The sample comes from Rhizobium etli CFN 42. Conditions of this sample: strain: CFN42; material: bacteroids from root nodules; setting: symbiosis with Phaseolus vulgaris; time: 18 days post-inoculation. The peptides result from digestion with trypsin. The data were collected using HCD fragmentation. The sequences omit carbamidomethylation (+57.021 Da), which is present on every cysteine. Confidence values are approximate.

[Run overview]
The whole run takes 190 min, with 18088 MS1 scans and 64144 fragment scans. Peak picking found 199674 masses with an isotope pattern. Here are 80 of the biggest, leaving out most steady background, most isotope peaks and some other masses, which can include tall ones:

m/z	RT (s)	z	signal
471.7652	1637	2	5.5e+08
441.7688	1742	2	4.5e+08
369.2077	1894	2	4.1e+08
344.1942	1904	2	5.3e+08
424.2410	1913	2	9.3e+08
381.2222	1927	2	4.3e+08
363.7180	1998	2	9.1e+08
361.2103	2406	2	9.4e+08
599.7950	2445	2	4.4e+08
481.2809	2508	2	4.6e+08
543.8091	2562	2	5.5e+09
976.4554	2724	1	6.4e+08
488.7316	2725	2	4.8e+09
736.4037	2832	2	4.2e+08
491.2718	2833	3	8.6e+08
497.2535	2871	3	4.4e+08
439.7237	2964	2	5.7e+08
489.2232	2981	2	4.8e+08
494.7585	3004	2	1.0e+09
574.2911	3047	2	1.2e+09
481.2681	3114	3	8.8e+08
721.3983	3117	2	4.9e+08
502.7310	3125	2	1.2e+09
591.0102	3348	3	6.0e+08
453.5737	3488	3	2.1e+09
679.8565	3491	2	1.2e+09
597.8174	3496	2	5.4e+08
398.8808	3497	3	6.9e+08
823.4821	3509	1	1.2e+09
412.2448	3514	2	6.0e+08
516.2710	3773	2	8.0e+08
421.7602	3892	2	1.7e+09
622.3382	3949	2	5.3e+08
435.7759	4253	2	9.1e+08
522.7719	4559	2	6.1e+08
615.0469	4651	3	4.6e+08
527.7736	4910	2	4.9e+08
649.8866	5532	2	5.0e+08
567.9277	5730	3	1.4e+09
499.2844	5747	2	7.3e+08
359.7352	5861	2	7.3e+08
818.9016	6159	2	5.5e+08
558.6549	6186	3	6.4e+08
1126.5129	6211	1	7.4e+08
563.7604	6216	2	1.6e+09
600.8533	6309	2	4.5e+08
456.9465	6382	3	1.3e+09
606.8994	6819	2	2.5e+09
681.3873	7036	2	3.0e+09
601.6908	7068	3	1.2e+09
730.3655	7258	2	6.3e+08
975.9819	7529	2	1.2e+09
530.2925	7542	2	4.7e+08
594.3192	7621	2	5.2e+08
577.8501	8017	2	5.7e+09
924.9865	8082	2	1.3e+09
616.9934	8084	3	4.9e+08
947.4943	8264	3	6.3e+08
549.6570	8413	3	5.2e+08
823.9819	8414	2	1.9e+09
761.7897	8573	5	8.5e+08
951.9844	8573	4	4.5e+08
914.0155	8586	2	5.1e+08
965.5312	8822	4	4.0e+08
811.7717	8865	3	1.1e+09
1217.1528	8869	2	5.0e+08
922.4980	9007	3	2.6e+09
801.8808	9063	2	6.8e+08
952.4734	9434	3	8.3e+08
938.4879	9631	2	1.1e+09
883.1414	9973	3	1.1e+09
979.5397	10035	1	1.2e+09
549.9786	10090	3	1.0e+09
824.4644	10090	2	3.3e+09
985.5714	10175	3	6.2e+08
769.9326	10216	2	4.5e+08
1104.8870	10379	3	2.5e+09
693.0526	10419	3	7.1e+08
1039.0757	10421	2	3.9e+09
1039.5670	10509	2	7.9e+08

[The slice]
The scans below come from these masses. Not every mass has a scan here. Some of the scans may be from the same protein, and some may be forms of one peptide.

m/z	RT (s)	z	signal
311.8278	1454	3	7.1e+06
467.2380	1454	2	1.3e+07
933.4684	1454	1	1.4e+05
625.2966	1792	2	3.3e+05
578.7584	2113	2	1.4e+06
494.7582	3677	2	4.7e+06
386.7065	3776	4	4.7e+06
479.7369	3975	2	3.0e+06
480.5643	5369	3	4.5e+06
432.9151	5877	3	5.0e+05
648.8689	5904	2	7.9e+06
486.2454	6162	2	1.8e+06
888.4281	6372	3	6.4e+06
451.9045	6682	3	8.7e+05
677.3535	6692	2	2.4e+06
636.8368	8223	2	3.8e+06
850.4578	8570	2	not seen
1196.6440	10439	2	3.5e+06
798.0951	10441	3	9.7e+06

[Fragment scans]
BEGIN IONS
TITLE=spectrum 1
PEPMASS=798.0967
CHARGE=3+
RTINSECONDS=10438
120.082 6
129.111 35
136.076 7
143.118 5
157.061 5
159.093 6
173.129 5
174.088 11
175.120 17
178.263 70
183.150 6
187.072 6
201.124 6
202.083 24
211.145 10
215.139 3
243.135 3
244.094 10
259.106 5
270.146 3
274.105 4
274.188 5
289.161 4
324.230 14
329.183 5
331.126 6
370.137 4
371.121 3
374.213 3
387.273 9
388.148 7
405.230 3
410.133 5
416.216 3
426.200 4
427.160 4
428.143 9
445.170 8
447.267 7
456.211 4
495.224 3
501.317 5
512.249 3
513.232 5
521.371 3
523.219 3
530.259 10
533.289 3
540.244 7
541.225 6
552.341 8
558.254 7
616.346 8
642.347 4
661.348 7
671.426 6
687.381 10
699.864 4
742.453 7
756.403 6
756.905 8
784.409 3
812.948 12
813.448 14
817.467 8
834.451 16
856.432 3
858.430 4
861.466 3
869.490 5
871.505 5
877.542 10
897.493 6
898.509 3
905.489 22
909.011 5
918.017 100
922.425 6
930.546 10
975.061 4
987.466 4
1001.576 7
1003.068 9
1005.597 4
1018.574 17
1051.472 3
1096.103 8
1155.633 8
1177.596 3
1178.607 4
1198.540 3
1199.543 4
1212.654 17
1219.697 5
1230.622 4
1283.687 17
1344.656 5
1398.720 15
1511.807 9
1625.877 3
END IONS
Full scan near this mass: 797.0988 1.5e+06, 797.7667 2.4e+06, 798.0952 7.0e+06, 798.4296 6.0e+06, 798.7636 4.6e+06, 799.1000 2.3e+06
Ions assigned: 175.12 y1 +R, 387.27 y3 +VL, 616.35 y6 +GGD, 687.38 y7 +A, 834.45 y8 +F, 905.49 y9 +A, 1018.57 y10 +L, 1155.63 y11 +H, 1212.65 y12 +G, 1283.69 y13 +A, 642.35 y13^2, 1398.72 y14 +D, 699.86 y14^2, 1511.81 y15 +L, 756.40 y15^2, 812.95 y16^2 +L, 869.49 y17^2 +L, 918.02 y18^2 +P, 1003.07 y20^2 +GI, 1096.10 y22^2 +GE, 202.08 b2 +NS, 259.11 b3 +G, 388.15 b4 +E, 445.17 b5 +G, 558.25 b6 +I, 909.01 y18-18^2, 370.14 b4-18, 371.12 b4-17, 427.16 b5-18, 428.14 b5-17, 540.24 b6-18, 541.23 b6-17, 174.09 a2, 530.26 a6, 183.15 internal IP-28, 187.07 internal GE, 211.15 internal IP, 244.09 internal GEG, 274.11 internal SGE, 324.23 internal IPL, 331.13 internal SGEG, 552.34 internal PLLLD, 120.08 imm(F), 756.91 y15^2 M+1, 813.45 y16^2 M+1
Best match: NSGEGIPLLLDAGHLAFAGGDVLR
Conf.: 99%
Source protein: Myo-inositol catabolism protein (iolE, Q2KAJ0)

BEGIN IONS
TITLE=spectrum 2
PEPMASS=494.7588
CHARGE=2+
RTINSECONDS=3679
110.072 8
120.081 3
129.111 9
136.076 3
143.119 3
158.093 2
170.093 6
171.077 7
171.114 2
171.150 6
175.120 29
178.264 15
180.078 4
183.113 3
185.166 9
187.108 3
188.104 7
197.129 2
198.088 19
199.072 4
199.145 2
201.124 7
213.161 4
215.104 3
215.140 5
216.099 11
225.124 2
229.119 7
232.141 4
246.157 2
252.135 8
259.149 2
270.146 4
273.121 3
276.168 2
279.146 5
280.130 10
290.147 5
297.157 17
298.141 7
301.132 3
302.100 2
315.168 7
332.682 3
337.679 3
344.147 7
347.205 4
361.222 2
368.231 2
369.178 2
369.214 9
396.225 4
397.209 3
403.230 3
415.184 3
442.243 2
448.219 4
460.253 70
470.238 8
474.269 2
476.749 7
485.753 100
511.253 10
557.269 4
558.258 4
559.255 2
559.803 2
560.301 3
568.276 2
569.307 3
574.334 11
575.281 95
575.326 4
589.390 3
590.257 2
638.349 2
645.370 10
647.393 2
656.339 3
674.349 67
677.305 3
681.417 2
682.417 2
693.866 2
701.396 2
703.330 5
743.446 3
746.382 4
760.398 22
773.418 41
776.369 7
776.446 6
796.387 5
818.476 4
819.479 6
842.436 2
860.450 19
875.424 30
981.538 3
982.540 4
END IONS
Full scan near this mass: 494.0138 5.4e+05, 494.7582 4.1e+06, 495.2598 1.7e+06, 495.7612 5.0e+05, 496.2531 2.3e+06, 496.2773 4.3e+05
Ions assigned: 175.12 y1 +R, 290.15 y2 +D, 403.23 y3 +L, 460.25 y4 +G, 575.28 y5 +D, 674.35 y6 +V, 337.68 y6^2, 773.42 y7 +V, 860.45 y8 +S, 216.10 b2 +QS, 315.17 b3 +V, 158.09 y1-17, 273.12 y2-17, 442.24 y4-18, 557.27 y5-18, 558.26 y5-17, 656.34 y6-18, 842.44 y8-18, 198.09 b2-18, 199.07 b2-17, 297.16 b3-18, 298.14 b3-17, 396.23 b4-18, 397.21 b4-17, 511.25 b5-18, 568.28 b6-18, 796.39 b8-18, 188.10 a2, 485.75 prec-18^2, 143.12 internal GL-28, 171.11 internal GL, 171.15 internal VV-28, 187.11 internal SV, 199.15 internal VV, 201.12 internal LD-28, 215.10 internal VD, 229.12 internal LD
Best match: QSVVDGLDR
Conf.: 99%
Source protein: Myo-inositol catabolism protein (iolE, Q2KAJ0)

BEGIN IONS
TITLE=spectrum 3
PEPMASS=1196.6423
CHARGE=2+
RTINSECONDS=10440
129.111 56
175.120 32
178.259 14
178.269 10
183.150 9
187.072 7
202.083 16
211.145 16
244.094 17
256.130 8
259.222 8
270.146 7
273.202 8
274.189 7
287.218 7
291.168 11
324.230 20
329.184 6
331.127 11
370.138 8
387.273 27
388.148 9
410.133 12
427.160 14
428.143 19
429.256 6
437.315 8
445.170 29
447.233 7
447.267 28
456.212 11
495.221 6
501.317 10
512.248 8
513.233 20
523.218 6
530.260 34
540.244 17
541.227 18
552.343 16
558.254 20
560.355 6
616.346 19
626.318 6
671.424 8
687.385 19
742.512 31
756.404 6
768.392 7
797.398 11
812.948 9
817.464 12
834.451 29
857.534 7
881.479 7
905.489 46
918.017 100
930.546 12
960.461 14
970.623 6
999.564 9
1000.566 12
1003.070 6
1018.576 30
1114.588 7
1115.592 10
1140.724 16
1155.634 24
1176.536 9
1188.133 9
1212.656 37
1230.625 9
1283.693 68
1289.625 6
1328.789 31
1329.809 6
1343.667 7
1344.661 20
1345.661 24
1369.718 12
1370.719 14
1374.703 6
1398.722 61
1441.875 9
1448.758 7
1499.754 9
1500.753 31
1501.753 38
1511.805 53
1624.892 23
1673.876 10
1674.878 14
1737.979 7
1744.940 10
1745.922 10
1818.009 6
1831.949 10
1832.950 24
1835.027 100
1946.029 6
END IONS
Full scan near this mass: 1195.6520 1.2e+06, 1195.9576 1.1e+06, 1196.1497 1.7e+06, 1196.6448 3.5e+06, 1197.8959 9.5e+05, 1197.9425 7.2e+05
Same neutral mass as scan 1, at another charge and at about the same time. Recurring here: that scan's y12, y13, y14, y15, y15^2, y16^2, y18^2 and y20^2.
Ions assigned: 175.12 y1 +R, 387.27 y3 +VL, 616.35 y6 +GGD, 687.39 y7 +A, 834.45 y8 +F, 905.49 y9 +A, 1018.58 y10 +L, 1155.63 y11 +H, 1212.66 y12 +G, 1283.69 y13 +A, 1398.72 y14 +D, 1511.81 y15 +L, 756.40 y15^2, 1624.89 y16 +L, 812.95 y16^2, 1737.98 y17 +L, 1835.03 y18 +P, 918.02 y18^2, 1003.07 y20^2 +GI, 202.08 b2 +NS, 388.15 b4 +GE, 445.17 b5 +G, 558.25 b6 +I, 768.39 b8 +PL, 881.48 b9 +L, 1374.70 b14, 1000.57 y10-18, 1818.01 y18-17, 370.14 b4-18, 427.16 b5-18, 428.14 b5-17, 540.24 b6-18, 541.23 b6-17, 530.26 a6, 1188.13 prec-17^2, 183.15 internal IP-28, 187.07 internal GE, 211.15 internal IP, 244.09 internal GEG, 324.23 internal IPL, 331.13 internal SGEG, 437.32 internal IPLL, 552.34 internal PLLLD
Best match: NSGEGIPLLLDAGHLAFAGGDVLR
Conf.: 99%
Source protein: Myo-inositol catabolism protein (iolE, Q2KAJ0)

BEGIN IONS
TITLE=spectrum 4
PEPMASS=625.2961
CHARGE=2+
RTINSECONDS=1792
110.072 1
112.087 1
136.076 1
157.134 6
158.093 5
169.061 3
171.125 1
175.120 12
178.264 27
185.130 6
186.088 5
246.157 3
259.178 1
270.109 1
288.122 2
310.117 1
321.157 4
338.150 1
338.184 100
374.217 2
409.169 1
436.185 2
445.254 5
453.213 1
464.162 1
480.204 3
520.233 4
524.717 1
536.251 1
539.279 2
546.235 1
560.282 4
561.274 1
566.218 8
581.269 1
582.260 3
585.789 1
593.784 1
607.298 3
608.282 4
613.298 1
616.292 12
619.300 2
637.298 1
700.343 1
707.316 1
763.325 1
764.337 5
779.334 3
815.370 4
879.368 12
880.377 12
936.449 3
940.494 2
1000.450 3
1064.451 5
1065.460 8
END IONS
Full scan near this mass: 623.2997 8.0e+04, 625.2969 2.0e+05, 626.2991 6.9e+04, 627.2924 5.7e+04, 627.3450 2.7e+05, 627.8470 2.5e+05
Ions assigned: no assignments
Best match: none found

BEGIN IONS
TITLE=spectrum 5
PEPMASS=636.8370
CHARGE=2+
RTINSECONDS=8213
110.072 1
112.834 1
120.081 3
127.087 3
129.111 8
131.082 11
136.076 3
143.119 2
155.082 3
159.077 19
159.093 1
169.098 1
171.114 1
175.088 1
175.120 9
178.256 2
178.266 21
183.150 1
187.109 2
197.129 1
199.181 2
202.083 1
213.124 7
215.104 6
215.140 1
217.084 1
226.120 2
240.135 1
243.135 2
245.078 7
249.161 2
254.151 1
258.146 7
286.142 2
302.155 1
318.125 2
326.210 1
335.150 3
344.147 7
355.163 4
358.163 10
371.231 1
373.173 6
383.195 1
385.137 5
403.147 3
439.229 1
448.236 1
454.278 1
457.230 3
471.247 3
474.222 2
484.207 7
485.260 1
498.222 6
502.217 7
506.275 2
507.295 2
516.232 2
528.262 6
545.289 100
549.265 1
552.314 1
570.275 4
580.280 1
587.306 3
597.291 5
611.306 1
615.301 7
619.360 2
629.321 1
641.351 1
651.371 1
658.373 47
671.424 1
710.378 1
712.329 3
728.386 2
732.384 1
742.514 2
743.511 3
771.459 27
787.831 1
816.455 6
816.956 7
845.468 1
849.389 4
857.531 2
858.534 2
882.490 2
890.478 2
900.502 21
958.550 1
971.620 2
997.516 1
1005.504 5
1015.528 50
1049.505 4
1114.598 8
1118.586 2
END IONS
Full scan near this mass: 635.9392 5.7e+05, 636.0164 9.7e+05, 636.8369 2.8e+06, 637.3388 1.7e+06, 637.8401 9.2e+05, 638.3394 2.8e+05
Ions assigned: 175.12 y1 +R, 335.15 y2 +C, 448.24 y3 +L, 545.29 y4 +P, 658.37 y5 +L, 771.46 y6 +L, 900.50 y7 +E, 1015.53 y8 +D, 1114.60 y9 +V, 159.08 b2 +SA, 258.15 b3 +V, 373.17 b4 +D, 502.22 b5 +E, 615.30 b6 +L, 728.39 b7 +L, 318.13 y2-17, 528.26 y4-17, 641.35 y5-17, 882.49 y7-18, 997.52 y8-18, 240.14 b3-18, 355.16 b4-18, 484.21 b5-18, 597.29 b6-18, 710.38 b7-18, 131.08 a2, 474.22 a5, 587.31 a6, 143.12 internal AV-28, 171.11 internal AV, 187.11 internal VD-28, 215.10 internal VD, 215.14 internal EL-28, 217.08 internal DE-28, 243.14 internal EL, 245.08 internal DE, 286.14 internal AVD, 344.15 internal VDE, 358.16 internal DEL, 457.23 internal VDEL, 471.25 internal DELL
Best match: SAVDELLPLCR
Conf.: 99%
Source protein: Probable L-fucose dehydrogenase protein (RHE_CH00494, Q2KCX1)

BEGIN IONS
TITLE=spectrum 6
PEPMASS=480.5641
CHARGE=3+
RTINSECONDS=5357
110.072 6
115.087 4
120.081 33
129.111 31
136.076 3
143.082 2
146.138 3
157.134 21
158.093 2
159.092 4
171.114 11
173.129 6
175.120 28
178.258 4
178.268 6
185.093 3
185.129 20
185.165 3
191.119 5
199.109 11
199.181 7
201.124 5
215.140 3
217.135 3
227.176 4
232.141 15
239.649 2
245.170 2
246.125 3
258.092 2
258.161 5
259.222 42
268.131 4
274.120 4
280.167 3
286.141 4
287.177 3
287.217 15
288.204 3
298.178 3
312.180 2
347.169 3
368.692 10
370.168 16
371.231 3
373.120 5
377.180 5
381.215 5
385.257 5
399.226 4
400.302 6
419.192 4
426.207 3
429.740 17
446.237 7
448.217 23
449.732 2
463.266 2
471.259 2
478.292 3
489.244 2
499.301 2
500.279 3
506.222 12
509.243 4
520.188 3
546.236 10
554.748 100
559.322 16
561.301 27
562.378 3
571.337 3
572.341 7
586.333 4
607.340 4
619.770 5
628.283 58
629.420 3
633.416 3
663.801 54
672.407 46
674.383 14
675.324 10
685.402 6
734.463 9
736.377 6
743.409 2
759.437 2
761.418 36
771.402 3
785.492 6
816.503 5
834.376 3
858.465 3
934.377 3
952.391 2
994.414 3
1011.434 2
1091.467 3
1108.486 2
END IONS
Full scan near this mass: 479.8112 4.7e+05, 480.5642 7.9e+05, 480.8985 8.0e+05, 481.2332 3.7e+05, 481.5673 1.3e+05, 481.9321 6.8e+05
Ions assigned: 175.12 y1 +R, 478.29 y3 +FR, 239.65 y3^2, 607.34 y4 +E, 736.38 y5 +E, 368.69 y5^2, 426.21 y6^2 +D, 1011.43 y7 +C, 506.22 y7^2, 1108.49 y8 +P, 554.75 y8^2, 370.17 y8^3, 628.28 y9^2 +F, 419.19 y9^3, 663.80 y10^2 +A, 185.13 b2 +IA, 158.09 y1-17, 834.38 y6-17, 994.41 y7-17, 546.24 y8-17^2, 619.77 y9-17^2, 157.13 a2, 258.09 internal PC, 373.12 internal PCD, 520.19 internal FPCD, 120.08 imm(F)
Best match: IAFPCDEEFRR
Conf.: 99%
Source protein: Hypothetical conserved protein (RHE_CH02646, Q2K6W9)

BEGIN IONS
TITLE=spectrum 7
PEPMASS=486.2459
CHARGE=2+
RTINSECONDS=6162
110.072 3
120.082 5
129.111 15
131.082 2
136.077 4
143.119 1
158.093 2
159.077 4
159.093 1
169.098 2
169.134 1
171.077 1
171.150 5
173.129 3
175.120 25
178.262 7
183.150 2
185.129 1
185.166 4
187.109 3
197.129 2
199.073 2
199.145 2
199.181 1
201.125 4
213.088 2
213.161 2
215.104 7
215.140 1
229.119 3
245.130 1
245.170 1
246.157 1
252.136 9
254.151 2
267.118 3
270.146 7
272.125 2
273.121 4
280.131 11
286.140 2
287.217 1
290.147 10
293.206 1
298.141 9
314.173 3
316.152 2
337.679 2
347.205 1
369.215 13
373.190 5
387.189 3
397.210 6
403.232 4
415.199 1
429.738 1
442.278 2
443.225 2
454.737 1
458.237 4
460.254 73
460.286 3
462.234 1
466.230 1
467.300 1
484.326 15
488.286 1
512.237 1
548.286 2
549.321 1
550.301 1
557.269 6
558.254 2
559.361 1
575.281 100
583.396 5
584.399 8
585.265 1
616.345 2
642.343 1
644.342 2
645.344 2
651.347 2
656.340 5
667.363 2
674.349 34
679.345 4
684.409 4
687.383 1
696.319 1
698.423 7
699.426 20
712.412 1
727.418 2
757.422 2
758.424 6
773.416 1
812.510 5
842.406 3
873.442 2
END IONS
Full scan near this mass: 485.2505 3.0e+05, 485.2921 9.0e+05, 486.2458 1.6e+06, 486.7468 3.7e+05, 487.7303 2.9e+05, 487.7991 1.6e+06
Against scan 2, the neutral mass is about 17.03 Da lighter. The peaks in common include scan 2's y1, y2, y3, y4, y5, y6, y6^2 and y7. Moved by the same mass: that scan's b2 to 199.07, b3 to 298.14.
Ions assigned: 175.12 y1 +R, 290.15 y2 +D, 403.23 y3 +L, 460.25 y4 +G, 575.28 y5 +D, 674.35 y6 +V, 337.68 y6^2, 773.42 y7 +V, 199.07 b2 +(pyro)-QS, 298.14 b3 +V, 397.21 b4 +V, 512.24 b5 +D, 158.09 y1-17, 273.12 y2-17, 443.23 y4-17, 557.27 y5-18, 558.25 y5-17, 656.34 y6-18, 280.13 b3-18, 171.08 a2, 270.15 a3, 369.22 a4, 169.10 internal SV-18, 171.15 internal VV-28, 187.11 internal SV, 199.15 internal VV, 201.13 internal LD-28, 215.10 internal VD, 229.12 internal LD, 272.13 internal VDG, 286.14 internal DGL, 314.17 internal VVD
Best match: (pyro)-QSVVDGLDR
Conf.: 99%
Source protein: Myo-inositol catabolism protein (iolE, Q2KAJ0)

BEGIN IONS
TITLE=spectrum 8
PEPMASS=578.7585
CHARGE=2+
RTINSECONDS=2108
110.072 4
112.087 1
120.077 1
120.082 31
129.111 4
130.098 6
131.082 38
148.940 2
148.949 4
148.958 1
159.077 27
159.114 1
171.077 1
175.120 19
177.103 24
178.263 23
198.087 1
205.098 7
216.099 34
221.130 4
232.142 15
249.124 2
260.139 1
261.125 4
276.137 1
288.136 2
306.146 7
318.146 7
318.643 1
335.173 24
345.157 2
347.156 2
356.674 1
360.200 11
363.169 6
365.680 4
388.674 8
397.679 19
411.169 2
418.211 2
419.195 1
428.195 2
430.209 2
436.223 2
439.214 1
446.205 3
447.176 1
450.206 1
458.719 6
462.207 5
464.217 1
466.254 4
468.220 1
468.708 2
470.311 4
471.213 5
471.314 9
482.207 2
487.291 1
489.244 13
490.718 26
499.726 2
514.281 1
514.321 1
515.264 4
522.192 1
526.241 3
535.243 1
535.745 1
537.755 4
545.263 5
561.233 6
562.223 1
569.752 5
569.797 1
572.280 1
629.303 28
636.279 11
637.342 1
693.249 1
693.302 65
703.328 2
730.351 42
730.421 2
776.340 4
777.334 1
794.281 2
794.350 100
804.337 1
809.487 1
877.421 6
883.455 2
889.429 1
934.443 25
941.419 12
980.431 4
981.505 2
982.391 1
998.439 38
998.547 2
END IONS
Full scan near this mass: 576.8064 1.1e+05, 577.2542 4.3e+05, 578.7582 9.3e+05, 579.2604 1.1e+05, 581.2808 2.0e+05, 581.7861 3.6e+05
Ions assigned: 175.12 y1 +R, 232.14 y2 +G, 360.20 y3 +Q, 489.24 y4 +E, 636.28 y5 +M(ox), 318.64 y5^2, 693.30 y6 +G, 347.16 y6^2, 794.35 y7 +T, 397.68 y7^2, 941.42 y8 +F, 471.21 y8^2, 998.44 y9 +G, 499.73 y9^2, 535.24 y10^2 +A, 159.08 b2 +SA, 216.10 b3 +G, 363.17 b4 +F, 464.22 b5 +T, 982.39 b10, 572.28 y5-64, 629.30 y6-64, 730.35 y7-64, 776.34 y7-18, 365.68 y7-64^2, 388.67 y7-18^2, 877.42 y8-64, 439.21 y8-64^2, 462.21 y8-18^2, 934.44 y9-64, 980.43 y9-18, 490.72 y9-18^2, 526.24 y10-18^2, 198.09 b3-18, 345.16 b4-18, 446.21 b5-18, 131.08 a2, 335.17 a4, 436.22 a5, 569.75 prec-18^2, 177.10 internal GF-28, 205.10 internal GF, 221.13 internal FT-28, 249.12 internal FT, 276.14 internal AGF, 288.14 internal GFT-18, 306.15 internal GFT, 112.09 imm(R-17), 120.08 imm(F), 535.75 y10^2 M+1
Best match: SAGFTGM(ox)EQGR
Conf.: 99%
Source protein: Myo-inositol catabolism protein (iolE, Q2KAJ0)

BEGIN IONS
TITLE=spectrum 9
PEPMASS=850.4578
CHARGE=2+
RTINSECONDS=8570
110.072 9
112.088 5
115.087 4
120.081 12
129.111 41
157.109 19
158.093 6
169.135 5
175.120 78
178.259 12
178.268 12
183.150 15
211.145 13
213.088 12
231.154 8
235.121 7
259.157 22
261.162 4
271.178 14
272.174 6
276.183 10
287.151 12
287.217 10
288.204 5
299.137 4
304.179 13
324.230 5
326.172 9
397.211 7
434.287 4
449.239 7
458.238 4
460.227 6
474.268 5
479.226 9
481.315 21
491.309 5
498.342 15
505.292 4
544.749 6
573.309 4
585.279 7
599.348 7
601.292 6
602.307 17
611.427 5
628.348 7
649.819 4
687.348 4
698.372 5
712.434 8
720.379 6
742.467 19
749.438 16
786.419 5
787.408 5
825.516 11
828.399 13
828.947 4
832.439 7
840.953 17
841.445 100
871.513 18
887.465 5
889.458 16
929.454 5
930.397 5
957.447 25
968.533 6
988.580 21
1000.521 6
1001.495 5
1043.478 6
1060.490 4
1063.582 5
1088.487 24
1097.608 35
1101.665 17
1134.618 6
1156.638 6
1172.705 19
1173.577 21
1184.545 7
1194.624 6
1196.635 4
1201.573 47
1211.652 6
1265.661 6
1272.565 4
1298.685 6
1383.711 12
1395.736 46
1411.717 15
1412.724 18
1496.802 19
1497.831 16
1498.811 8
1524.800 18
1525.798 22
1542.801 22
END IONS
Ions assigned: 175.12 y1 +R, 288.20 y2 +L, 498.34 y4 +PI, 611.43 y5 +L, 742.47 y6 +M, 871.51 y7 +E, 1097.61 y9 +PE, 1211.65 y10 +N, 1298.69 y11 +S, 1395.74 y12 +P, 698.37 y12^2, 1542.80 y13 +F, 304.18 b2 +RF, 602.31 b5 +PSN, 828.40 b7 +PE, 957.45 b8 +E, 479.23 b8^2, 1088.49 b9 +M, 544.75 b9^2, 1201.57 b10 +L, 601.29 b10^2, 649.82 b11^2 +P, 1411.72 b12 +I, 1524.80 b13 +L, 157.11 y1-18, 158.09 y1-17, 271.18 y2-17, 481.32 y4-17, 1194.62 y10-17, 287.15 b2-17, 585.28 b5-17, 1184.55 b10-17, 276.18 a2, 929.45 a8, 1060.49 a9, 1173.58 a10, 1383.71 a12, 1496.80 a13, 840.95 prec-18^2, 841.45 prec-17^2, 183.15 internal LP-28, 211.15 internal LP, 299.14 internal PSN, 324.23 internal LPI, 112.09 imm(R-17), 120.08 imm(F), 1412.72 b12 M+1, 1525.80 b13 M+1
Best match: RFPSNPEEMLPILR as its M+1 isotope
Conf.: 99%
Source protein: Myo-inositol catabolism protein (iolE, Q2KAJ0)

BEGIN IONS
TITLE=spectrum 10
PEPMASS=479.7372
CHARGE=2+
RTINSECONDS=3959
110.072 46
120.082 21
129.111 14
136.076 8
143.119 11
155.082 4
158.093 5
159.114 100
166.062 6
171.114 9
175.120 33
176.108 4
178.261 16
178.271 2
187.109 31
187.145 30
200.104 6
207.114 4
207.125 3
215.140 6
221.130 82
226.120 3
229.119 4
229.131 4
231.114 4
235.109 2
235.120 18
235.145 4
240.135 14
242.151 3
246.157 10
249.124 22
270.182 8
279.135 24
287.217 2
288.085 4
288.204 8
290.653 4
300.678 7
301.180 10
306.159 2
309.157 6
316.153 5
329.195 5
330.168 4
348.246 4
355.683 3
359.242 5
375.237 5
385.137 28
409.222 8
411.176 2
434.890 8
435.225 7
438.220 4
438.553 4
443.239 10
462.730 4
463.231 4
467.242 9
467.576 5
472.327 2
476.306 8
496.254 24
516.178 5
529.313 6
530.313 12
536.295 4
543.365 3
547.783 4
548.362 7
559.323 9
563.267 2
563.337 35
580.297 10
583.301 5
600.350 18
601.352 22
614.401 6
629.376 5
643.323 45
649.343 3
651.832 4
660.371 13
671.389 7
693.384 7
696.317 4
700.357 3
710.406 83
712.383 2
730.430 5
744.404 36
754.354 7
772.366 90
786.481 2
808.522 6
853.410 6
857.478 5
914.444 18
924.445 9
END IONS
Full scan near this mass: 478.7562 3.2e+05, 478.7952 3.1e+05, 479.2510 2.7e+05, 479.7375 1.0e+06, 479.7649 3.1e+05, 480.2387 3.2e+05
Ions assigned: 175.12 y1 +R, 246.16 y2 +A, 409.22 y3 +Y, 496.25 y4 +S, 643.32 y5 +F, 772.37 y6 +E, 187.11 b2 +SV, 316.15 b3 +E, 158.09 y1-17, 229.13 y2-17, 754.35 y6-18, 159.11 a2, 120.08 imm(F), 136.08 imm(Y)
Best match: SVEFSYAR
Conf.: 99%
Source protein: Probable L-fucose dehydrogenase protein (RHE_CH00494, Q2KCX1)

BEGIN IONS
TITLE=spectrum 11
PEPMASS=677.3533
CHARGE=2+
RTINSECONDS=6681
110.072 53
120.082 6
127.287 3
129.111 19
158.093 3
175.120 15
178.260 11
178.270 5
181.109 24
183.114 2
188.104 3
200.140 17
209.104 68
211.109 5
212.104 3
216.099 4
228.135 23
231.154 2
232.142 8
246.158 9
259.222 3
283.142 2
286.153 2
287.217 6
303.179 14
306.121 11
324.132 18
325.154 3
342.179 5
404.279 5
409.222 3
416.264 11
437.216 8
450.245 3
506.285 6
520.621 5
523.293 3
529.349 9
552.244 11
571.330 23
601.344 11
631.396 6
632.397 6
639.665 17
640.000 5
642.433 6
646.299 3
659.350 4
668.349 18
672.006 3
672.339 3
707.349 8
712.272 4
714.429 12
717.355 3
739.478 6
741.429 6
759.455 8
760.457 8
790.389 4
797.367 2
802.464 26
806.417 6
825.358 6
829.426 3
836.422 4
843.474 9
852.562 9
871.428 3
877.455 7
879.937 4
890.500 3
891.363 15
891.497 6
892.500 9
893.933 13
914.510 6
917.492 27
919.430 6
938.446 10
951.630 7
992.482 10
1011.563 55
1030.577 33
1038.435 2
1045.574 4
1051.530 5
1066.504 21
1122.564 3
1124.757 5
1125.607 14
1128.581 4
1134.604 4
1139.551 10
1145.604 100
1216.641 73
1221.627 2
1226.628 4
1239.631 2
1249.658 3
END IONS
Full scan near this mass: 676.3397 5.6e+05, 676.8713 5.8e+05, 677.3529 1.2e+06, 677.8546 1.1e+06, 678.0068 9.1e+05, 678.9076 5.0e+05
Ions assigned: 175.12 y1 +R, 232.14 y2 +G, 303.18 y3 +A, 416.26 y4 +L, 529.35 y5 +L, 642.43 y6 +I, 802.46 y7 +C, 917.49 y8 +D, 1030.58 y9 +L, 1145.60 y10 +D, 1216.64 y11 +A, 209.10 b2 +HA, 324.13 b3 +D, 437.22 b4 +L, 552.24 b5 +D, 712.27 b6 +C, 825.36 b7 +I, 938.45 b8 +L, 1051.53 b9 +L, 1122.56 b10 +A, 158.09 y1-17, 286.15 y3-17, 450.25 y8-18^2, 1128.58 y10-17, 306.12 b3-18, 181.11 a2, 409.22 a4, 797.37 a7, 668.35 prec-18^2, 110.07 imm(H)
Best match: HADLDCILLAGR
Conf.: 99%
Source protein: Probable L-fucose dehydrogenase protein (RHE_CH00494, Q2KCX1)

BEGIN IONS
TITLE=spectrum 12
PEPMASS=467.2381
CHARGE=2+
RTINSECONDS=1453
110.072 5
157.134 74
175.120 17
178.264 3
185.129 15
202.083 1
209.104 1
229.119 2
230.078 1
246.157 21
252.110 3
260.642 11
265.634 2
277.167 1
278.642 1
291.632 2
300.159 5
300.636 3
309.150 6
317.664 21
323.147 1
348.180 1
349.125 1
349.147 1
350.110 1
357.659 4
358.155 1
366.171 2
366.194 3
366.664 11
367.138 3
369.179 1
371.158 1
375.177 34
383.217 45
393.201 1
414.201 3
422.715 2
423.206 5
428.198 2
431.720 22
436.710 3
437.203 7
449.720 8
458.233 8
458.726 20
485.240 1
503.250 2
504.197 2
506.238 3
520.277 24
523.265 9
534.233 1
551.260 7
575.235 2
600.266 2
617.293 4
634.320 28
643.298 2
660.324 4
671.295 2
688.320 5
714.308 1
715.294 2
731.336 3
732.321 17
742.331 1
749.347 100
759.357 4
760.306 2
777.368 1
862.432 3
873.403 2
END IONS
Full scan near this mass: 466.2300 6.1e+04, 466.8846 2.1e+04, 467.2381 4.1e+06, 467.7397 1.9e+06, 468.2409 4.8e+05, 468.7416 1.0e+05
Ions assigned: 175.12 y1 +R, 246.16 y2 +A, 383.22 y3 +H, 520.28 y4 +H, 260.64 y4^2, 634.32 y5 +N, 317.66 y5^2, 749.35 y6 +D, 375.18 y6^2, 862.43 y7 +I, 431.72 y7^2, 185.13 b2 +AI, 300.16 b3 +D, 414.20 b4 +N, 551.26 b5 +H, 688.32 b6 +H, 759.36 b7 +A, 366.19 y3-17, 503.25 y4-17, 617.29 y5-17, 309.15 y5-17^2, 731.34 y6-18, 732.32 y6-17, 366.17 y6-18^2, 366.66 y6-17^2, 422.72 y7-18^2, 423.21 y7-17^2, 534.23 b5-17, 671.30 b6-17, 742.33 b7-17, 157.13 a2, 523.27 a5, 660.32 a6, 458.23 prec-18^2, 458.73 prec-17^2, 202.08 internal DN-28, 209.10 internal HA, 229.12 internal ID, 230.08 internal DN, 252.11 internal NH, 367.14 internal DNH, 504.20 internal DNHH, 110.07 imm(H)
Best match: AIDNHHAR
Conf.: 99%
Source protein: Myo-inositol catabolism protein (iolE, Q2KAJ0)

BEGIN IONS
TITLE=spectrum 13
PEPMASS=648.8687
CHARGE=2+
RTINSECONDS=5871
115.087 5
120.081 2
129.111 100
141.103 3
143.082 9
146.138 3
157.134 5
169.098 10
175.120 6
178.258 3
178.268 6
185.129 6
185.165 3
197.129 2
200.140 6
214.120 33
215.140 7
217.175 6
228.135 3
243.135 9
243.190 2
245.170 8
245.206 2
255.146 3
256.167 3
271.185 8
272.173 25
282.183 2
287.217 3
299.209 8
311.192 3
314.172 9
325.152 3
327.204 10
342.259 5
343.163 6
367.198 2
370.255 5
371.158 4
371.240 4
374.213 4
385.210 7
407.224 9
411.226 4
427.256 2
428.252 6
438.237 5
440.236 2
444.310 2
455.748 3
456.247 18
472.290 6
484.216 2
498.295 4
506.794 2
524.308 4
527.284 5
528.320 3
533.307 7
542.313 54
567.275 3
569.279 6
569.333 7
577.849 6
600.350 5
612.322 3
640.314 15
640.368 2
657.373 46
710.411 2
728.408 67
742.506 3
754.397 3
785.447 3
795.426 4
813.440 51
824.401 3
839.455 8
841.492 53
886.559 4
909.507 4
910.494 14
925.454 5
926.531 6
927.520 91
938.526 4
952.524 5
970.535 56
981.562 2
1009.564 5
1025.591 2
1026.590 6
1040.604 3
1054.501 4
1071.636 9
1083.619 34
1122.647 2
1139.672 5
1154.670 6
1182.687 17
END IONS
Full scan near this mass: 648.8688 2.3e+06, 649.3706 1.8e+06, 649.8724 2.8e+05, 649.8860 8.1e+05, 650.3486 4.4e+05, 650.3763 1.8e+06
Ions assigned: 175.12 y1 +R, 272.17 y2 +P, 371.24 y3 +V, 472.29 y4 +T, 600.35 y5 +Q, 657.37 y6 +G, 728.41 y7 +A, 841.49 y8 +I, 970.54 y9 +E, 1083.62 y10 +L, 542.31 y10^2, 143.08 b2 +AA, 214.12 b3 +A, 327.20 b4 +L, 456.25 b5 +E, 569.33 b6 +I, 640.37 b7 +A, 255.15 y2-17, 952.52 y9-18, 533.31 y10-18^2, 438.24 b5-18, 115.09 a2, 299.21 a4, 428.25 a5, 157.13 internal AL-28, 185.13 internal AL, 197.13 internal VP, 215.14 internal LE-28, 243.14 internal LE, 256.17 internal AAL, 314.17 internal ALE, 385.21 internal AALE, 427.26 internal ALEI
Best match: AAALEIAGQTVPR
Conf.: 99%
Source protein: Probable sugar ABC transporter, substrate-binding protein (RHE_PB00122, Q2K245)

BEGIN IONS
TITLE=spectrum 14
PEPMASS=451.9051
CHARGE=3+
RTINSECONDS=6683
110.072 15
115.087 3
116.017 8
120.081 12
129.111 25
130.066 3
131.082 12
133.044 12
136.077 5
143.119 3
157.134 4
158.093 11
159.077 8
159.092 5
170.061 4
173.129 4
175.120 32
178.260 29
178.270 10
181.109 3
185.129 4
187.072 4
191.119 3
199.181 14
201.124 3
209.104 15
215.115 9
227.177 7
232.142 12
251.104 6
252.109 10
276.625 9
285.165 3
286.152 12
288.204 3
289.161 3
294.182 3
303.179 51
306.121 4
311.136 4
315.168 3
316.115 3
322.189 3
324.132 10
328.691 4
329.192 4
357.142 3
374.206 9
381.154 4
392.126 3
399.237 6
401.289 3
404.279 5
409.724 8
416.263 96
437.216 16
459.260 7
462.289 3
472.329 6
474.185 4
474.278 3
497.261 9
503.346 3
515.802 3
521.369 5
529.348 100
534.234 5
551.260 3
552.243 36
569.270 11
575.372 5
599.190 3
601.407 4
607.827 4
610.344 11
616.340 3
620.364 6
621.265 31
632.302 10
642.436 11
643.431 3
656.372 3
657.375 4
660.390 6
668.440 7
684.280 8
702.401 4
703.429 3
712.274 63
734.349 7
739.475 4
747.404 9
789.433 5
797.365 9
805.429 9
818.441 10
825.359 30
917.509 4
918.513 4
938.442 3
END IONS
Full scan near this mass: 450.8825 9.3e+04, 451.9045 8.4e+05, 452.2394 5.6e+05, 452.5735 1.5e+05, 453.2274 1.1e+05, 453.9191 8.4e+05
The same neutral mass as scan 11, in a different charge state and at about the same time. Recurring here: that scan's b7, b8, y1, y2, y3, y4, y5 and y6.
Ions assigned: 175.12 y1 +R, 232.14 y2 +G, 303.18 y3 +A, 416.26 y4 +L, 529.35 y5 +L, 642.44 y6 +I, 209.10 b2 +HA, 324.13 b3 +D, 437.22 b4 +L, 552.24 b5 +D, 276.63 b5^2, 712.27 b6 +C, 825.36 b7 +I, 938.44 b8 +L, 158.09 y1-17, 215.12 y2-17, 286.15 y3-17, 399.24 y4-17, 306.12 b3-18, 534.23 b5-18, 181.11 a2, 684.28 a6, 797.37 a7, 157.13 internal LA-28, 159.08 internal AD-28, 185.13 internal LA, 187.07 internal AD, 199.18 internal IL-28, 227.18 internal IL, 110.07 imm(H), 133.04 imm(C(cam))
Best match: HADLDCILLAGR
Conf.: 99%
Source protein: Probable L-fucose dehydrogenase protein (RHE_CH00494, Q2KCX1)

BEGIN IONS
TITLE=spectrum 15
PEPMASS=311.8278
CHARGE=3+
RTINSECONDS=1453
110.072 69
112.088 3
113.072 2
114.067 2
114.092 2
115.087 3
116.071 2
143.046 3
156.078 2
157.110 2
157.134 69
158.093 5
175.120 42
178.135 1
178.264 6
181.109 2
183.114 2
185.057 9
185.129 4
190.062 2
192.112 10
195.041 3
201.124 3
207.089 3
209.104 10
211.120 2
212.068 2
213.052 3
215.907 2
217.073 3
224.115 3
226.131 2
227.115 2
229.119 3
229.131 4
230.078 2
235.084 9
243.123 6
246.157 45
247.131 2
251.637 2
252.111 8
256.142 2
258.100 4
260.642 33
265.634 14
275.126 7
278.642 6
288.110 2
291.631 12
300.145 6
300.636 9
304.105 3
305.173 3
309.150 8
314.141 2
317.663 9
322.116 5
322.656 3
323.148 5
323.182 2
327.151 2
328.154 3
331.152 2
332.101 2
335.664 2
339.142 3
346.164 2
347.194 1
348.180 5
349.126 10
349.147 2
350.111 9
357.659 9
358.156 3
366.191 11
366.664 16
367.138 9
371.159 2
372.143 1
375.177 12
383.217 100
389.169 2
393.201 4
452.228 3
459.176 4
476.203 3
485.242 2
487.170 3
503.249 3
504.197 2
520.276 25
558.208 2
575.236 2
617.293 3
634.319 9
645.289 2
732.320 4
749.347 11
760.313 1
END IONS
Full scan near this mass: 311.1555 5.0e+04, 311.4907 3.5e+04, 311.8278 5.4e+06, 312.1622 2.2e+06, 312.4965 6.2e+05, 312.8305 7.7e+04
Same neutral mass as scan 12, in a different charge state and at about the same time. Shared peaks include that scan's y2, y3, y4, y4^2, y5, y5^2, y6 and y6^2.
Ions assigned: 175.12 y1 +R, 246.16 y2 +A, 383.22 y3 +H, 192.11 y3^2, 520.28 y4 +H, 260.64 y4^2, 634.32 y5 +N, 317.66 y5^2, 749.35 y6 +D, 375.18 y6^2, 185.13 b2 +AI, 157.11 y1-18, 158.09 y1-17, 229.13 y2-17, 366.19 y3-17, 503.25 y4-17, 617.29 y5-17, 309.15 y5-17^2, 732.32 y6-17, 366.66 y6-17^2, 157.13 a2, 181.11 internal HA-28, 201.12 internal ID-28, 209.10 internal HA, 224.12 internal NH-28, 229.12 internal ID, 230.08 internal DN, 247.13 internal HH-28, 252.11 internal NH, 275.13 internal HH, 346.16 internal HHA, 367.14 internal DNH, 389.17 internal NHH, 504.20 internal DNHH, 110.07 imm(H), 112.09 imm(R-17)
Best match: AIDNHHAR
Conf.: 99%
Source protein: Myo-inositol catabolism protein (iolE, Q2KAJ0)

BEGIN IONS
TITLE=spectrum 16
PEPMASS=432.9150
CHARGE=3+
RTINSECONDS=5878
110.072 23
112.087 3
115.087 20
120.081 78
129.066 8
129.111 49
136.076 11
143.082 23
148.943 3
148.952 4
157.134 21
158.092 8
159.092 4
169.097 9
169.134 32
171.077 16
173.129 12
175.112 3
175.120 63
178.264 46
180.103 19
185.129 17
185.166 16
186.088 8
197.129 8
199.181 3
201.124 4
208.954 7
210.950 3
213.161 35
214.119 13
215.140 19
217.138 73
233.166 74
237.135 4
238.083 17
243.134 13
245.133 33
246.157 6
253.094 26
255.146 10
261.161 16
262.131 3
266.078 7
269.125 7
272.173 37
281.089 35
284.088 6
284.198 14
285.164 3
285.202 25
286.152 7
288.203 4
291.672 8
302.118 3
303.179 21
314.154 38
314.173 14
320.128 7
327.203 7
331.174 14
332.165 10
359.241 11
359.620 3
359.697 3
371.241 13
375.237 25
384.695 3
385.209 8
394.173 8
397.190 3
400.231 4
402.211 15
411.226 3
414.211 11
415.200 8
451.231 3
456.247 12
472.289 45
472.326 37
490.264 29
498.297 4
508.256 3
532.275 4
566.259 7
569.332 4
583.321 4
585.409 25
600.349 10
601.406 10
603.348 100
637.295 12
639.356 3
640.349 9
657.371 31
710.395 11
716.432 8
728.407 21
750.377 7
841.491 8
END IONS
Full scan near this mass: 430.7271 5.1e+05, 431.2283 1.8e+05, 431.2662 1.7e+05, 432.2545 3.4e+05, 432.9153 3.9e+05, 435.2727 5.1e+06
Same neutral mass as scan 13, at another charge and at about the same time. Recurring here: scan 13's y1, y2, y3, y4, y5, y6, y7 and y8.
Ions assigned: 175.12 y1 +R, 272.17 y2 +P, 371.24 y3 +V, 472.29 y4 +T, 600.35 y5 +Q, 657.37 y6 +G, 728.41 y7 +A, 841.49 y8 +I, 143.08 b2 +AA, 214.12 b3 +A, 327.20 b4 +L, 456.25 b5 +E, 569.33 b6 +I, 158.09 y1-17, 255.15 y2-17, 583.32 y5-17, 291.67 y5-18^2, 639.36 y6-18, 640.35 y6-17, 710.40 y7-18, 115.09 a2, 314.17 internal ALE, 385.21 internal AALE, 112.09 imm(R-17)
Best match: AAALEIAGQTVPR
Conf.: 99%
Source protein: Probable sugar ABC transporter, substrate-binding protein (RHE_PB00122, Q2K245)

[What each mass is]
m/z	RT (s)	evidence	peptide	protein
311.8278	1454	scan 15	AIDNHHAR	iolE
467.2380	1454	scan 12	AIDNHHAR	iolE
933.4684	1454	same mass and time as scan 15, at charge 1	AIDNHHAR	iolE
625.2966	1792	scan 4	not assigned	-
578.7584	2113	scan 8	SAGFTGM(ox)EQGR	iolE
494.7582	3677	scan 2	QSVVDGLDR	iolE
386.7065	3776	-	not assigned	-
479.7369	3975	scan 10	SVEFSYAR	Probable L-fucose dehydrogenase protein (Q2KCX1)
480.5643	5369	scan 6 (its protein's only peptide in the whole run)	IAFPCDEEFRR	Hypothetical conserved protein (Q2K6W9) (rests on one peptide)
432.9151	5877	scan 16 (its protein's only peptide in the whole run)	AAALEIAGQTVPR	Probable sugar ABC transporter, substrate-binding protein (Q2K245) (rests on one peptide)
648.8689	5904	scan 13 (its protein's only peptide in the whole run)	AAALEIAGQTVPR	Probable sugar ABC transporter, substrate-binding protein (Q2K245) (rests on one peptide)
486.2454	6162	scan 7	(pyro)-QSVVDGLDR	iolE
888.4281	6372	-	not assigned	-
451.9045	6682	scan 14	HADLDCILLAGR	Probable L-fucose dehydrogenase protein (Q2KCX1)
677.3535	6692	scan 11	HADLDCILLAGR	Probable L-fucose dehydrogenase protein (Q2KCX1)
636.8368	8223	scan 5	SAVDELLPLCR	Probable L-fucose dehydrogenase protein (Q2KCX1)
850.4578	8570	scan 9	RFPSNPEEMLPILR as its M+1 isotope	iolE
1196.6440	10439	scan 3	NSGEGIPLLLDAGHLAFAGGDVLR	iolE
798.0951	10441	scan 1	NSGEGIPLLLDAGHLAFAGGDVLR	iolE

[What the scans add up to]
- Scans 1, 2, 3, 7, 8, 9, 12 and 15: 5 peptides of Myo-inositol catabolism protein (iolE, Q2KAJ0). These scans cover residues 35-59, 172-203 and 214-222 of its 305 residues.
- Scans 5, 10, 11 and 14: 3 peptides of Probable L-fucose dehydrogenase protein (RHE_CH00494, Q2KCX1). These scans cover residues 120-127, 194-205 and 212-222 of its 339 residues.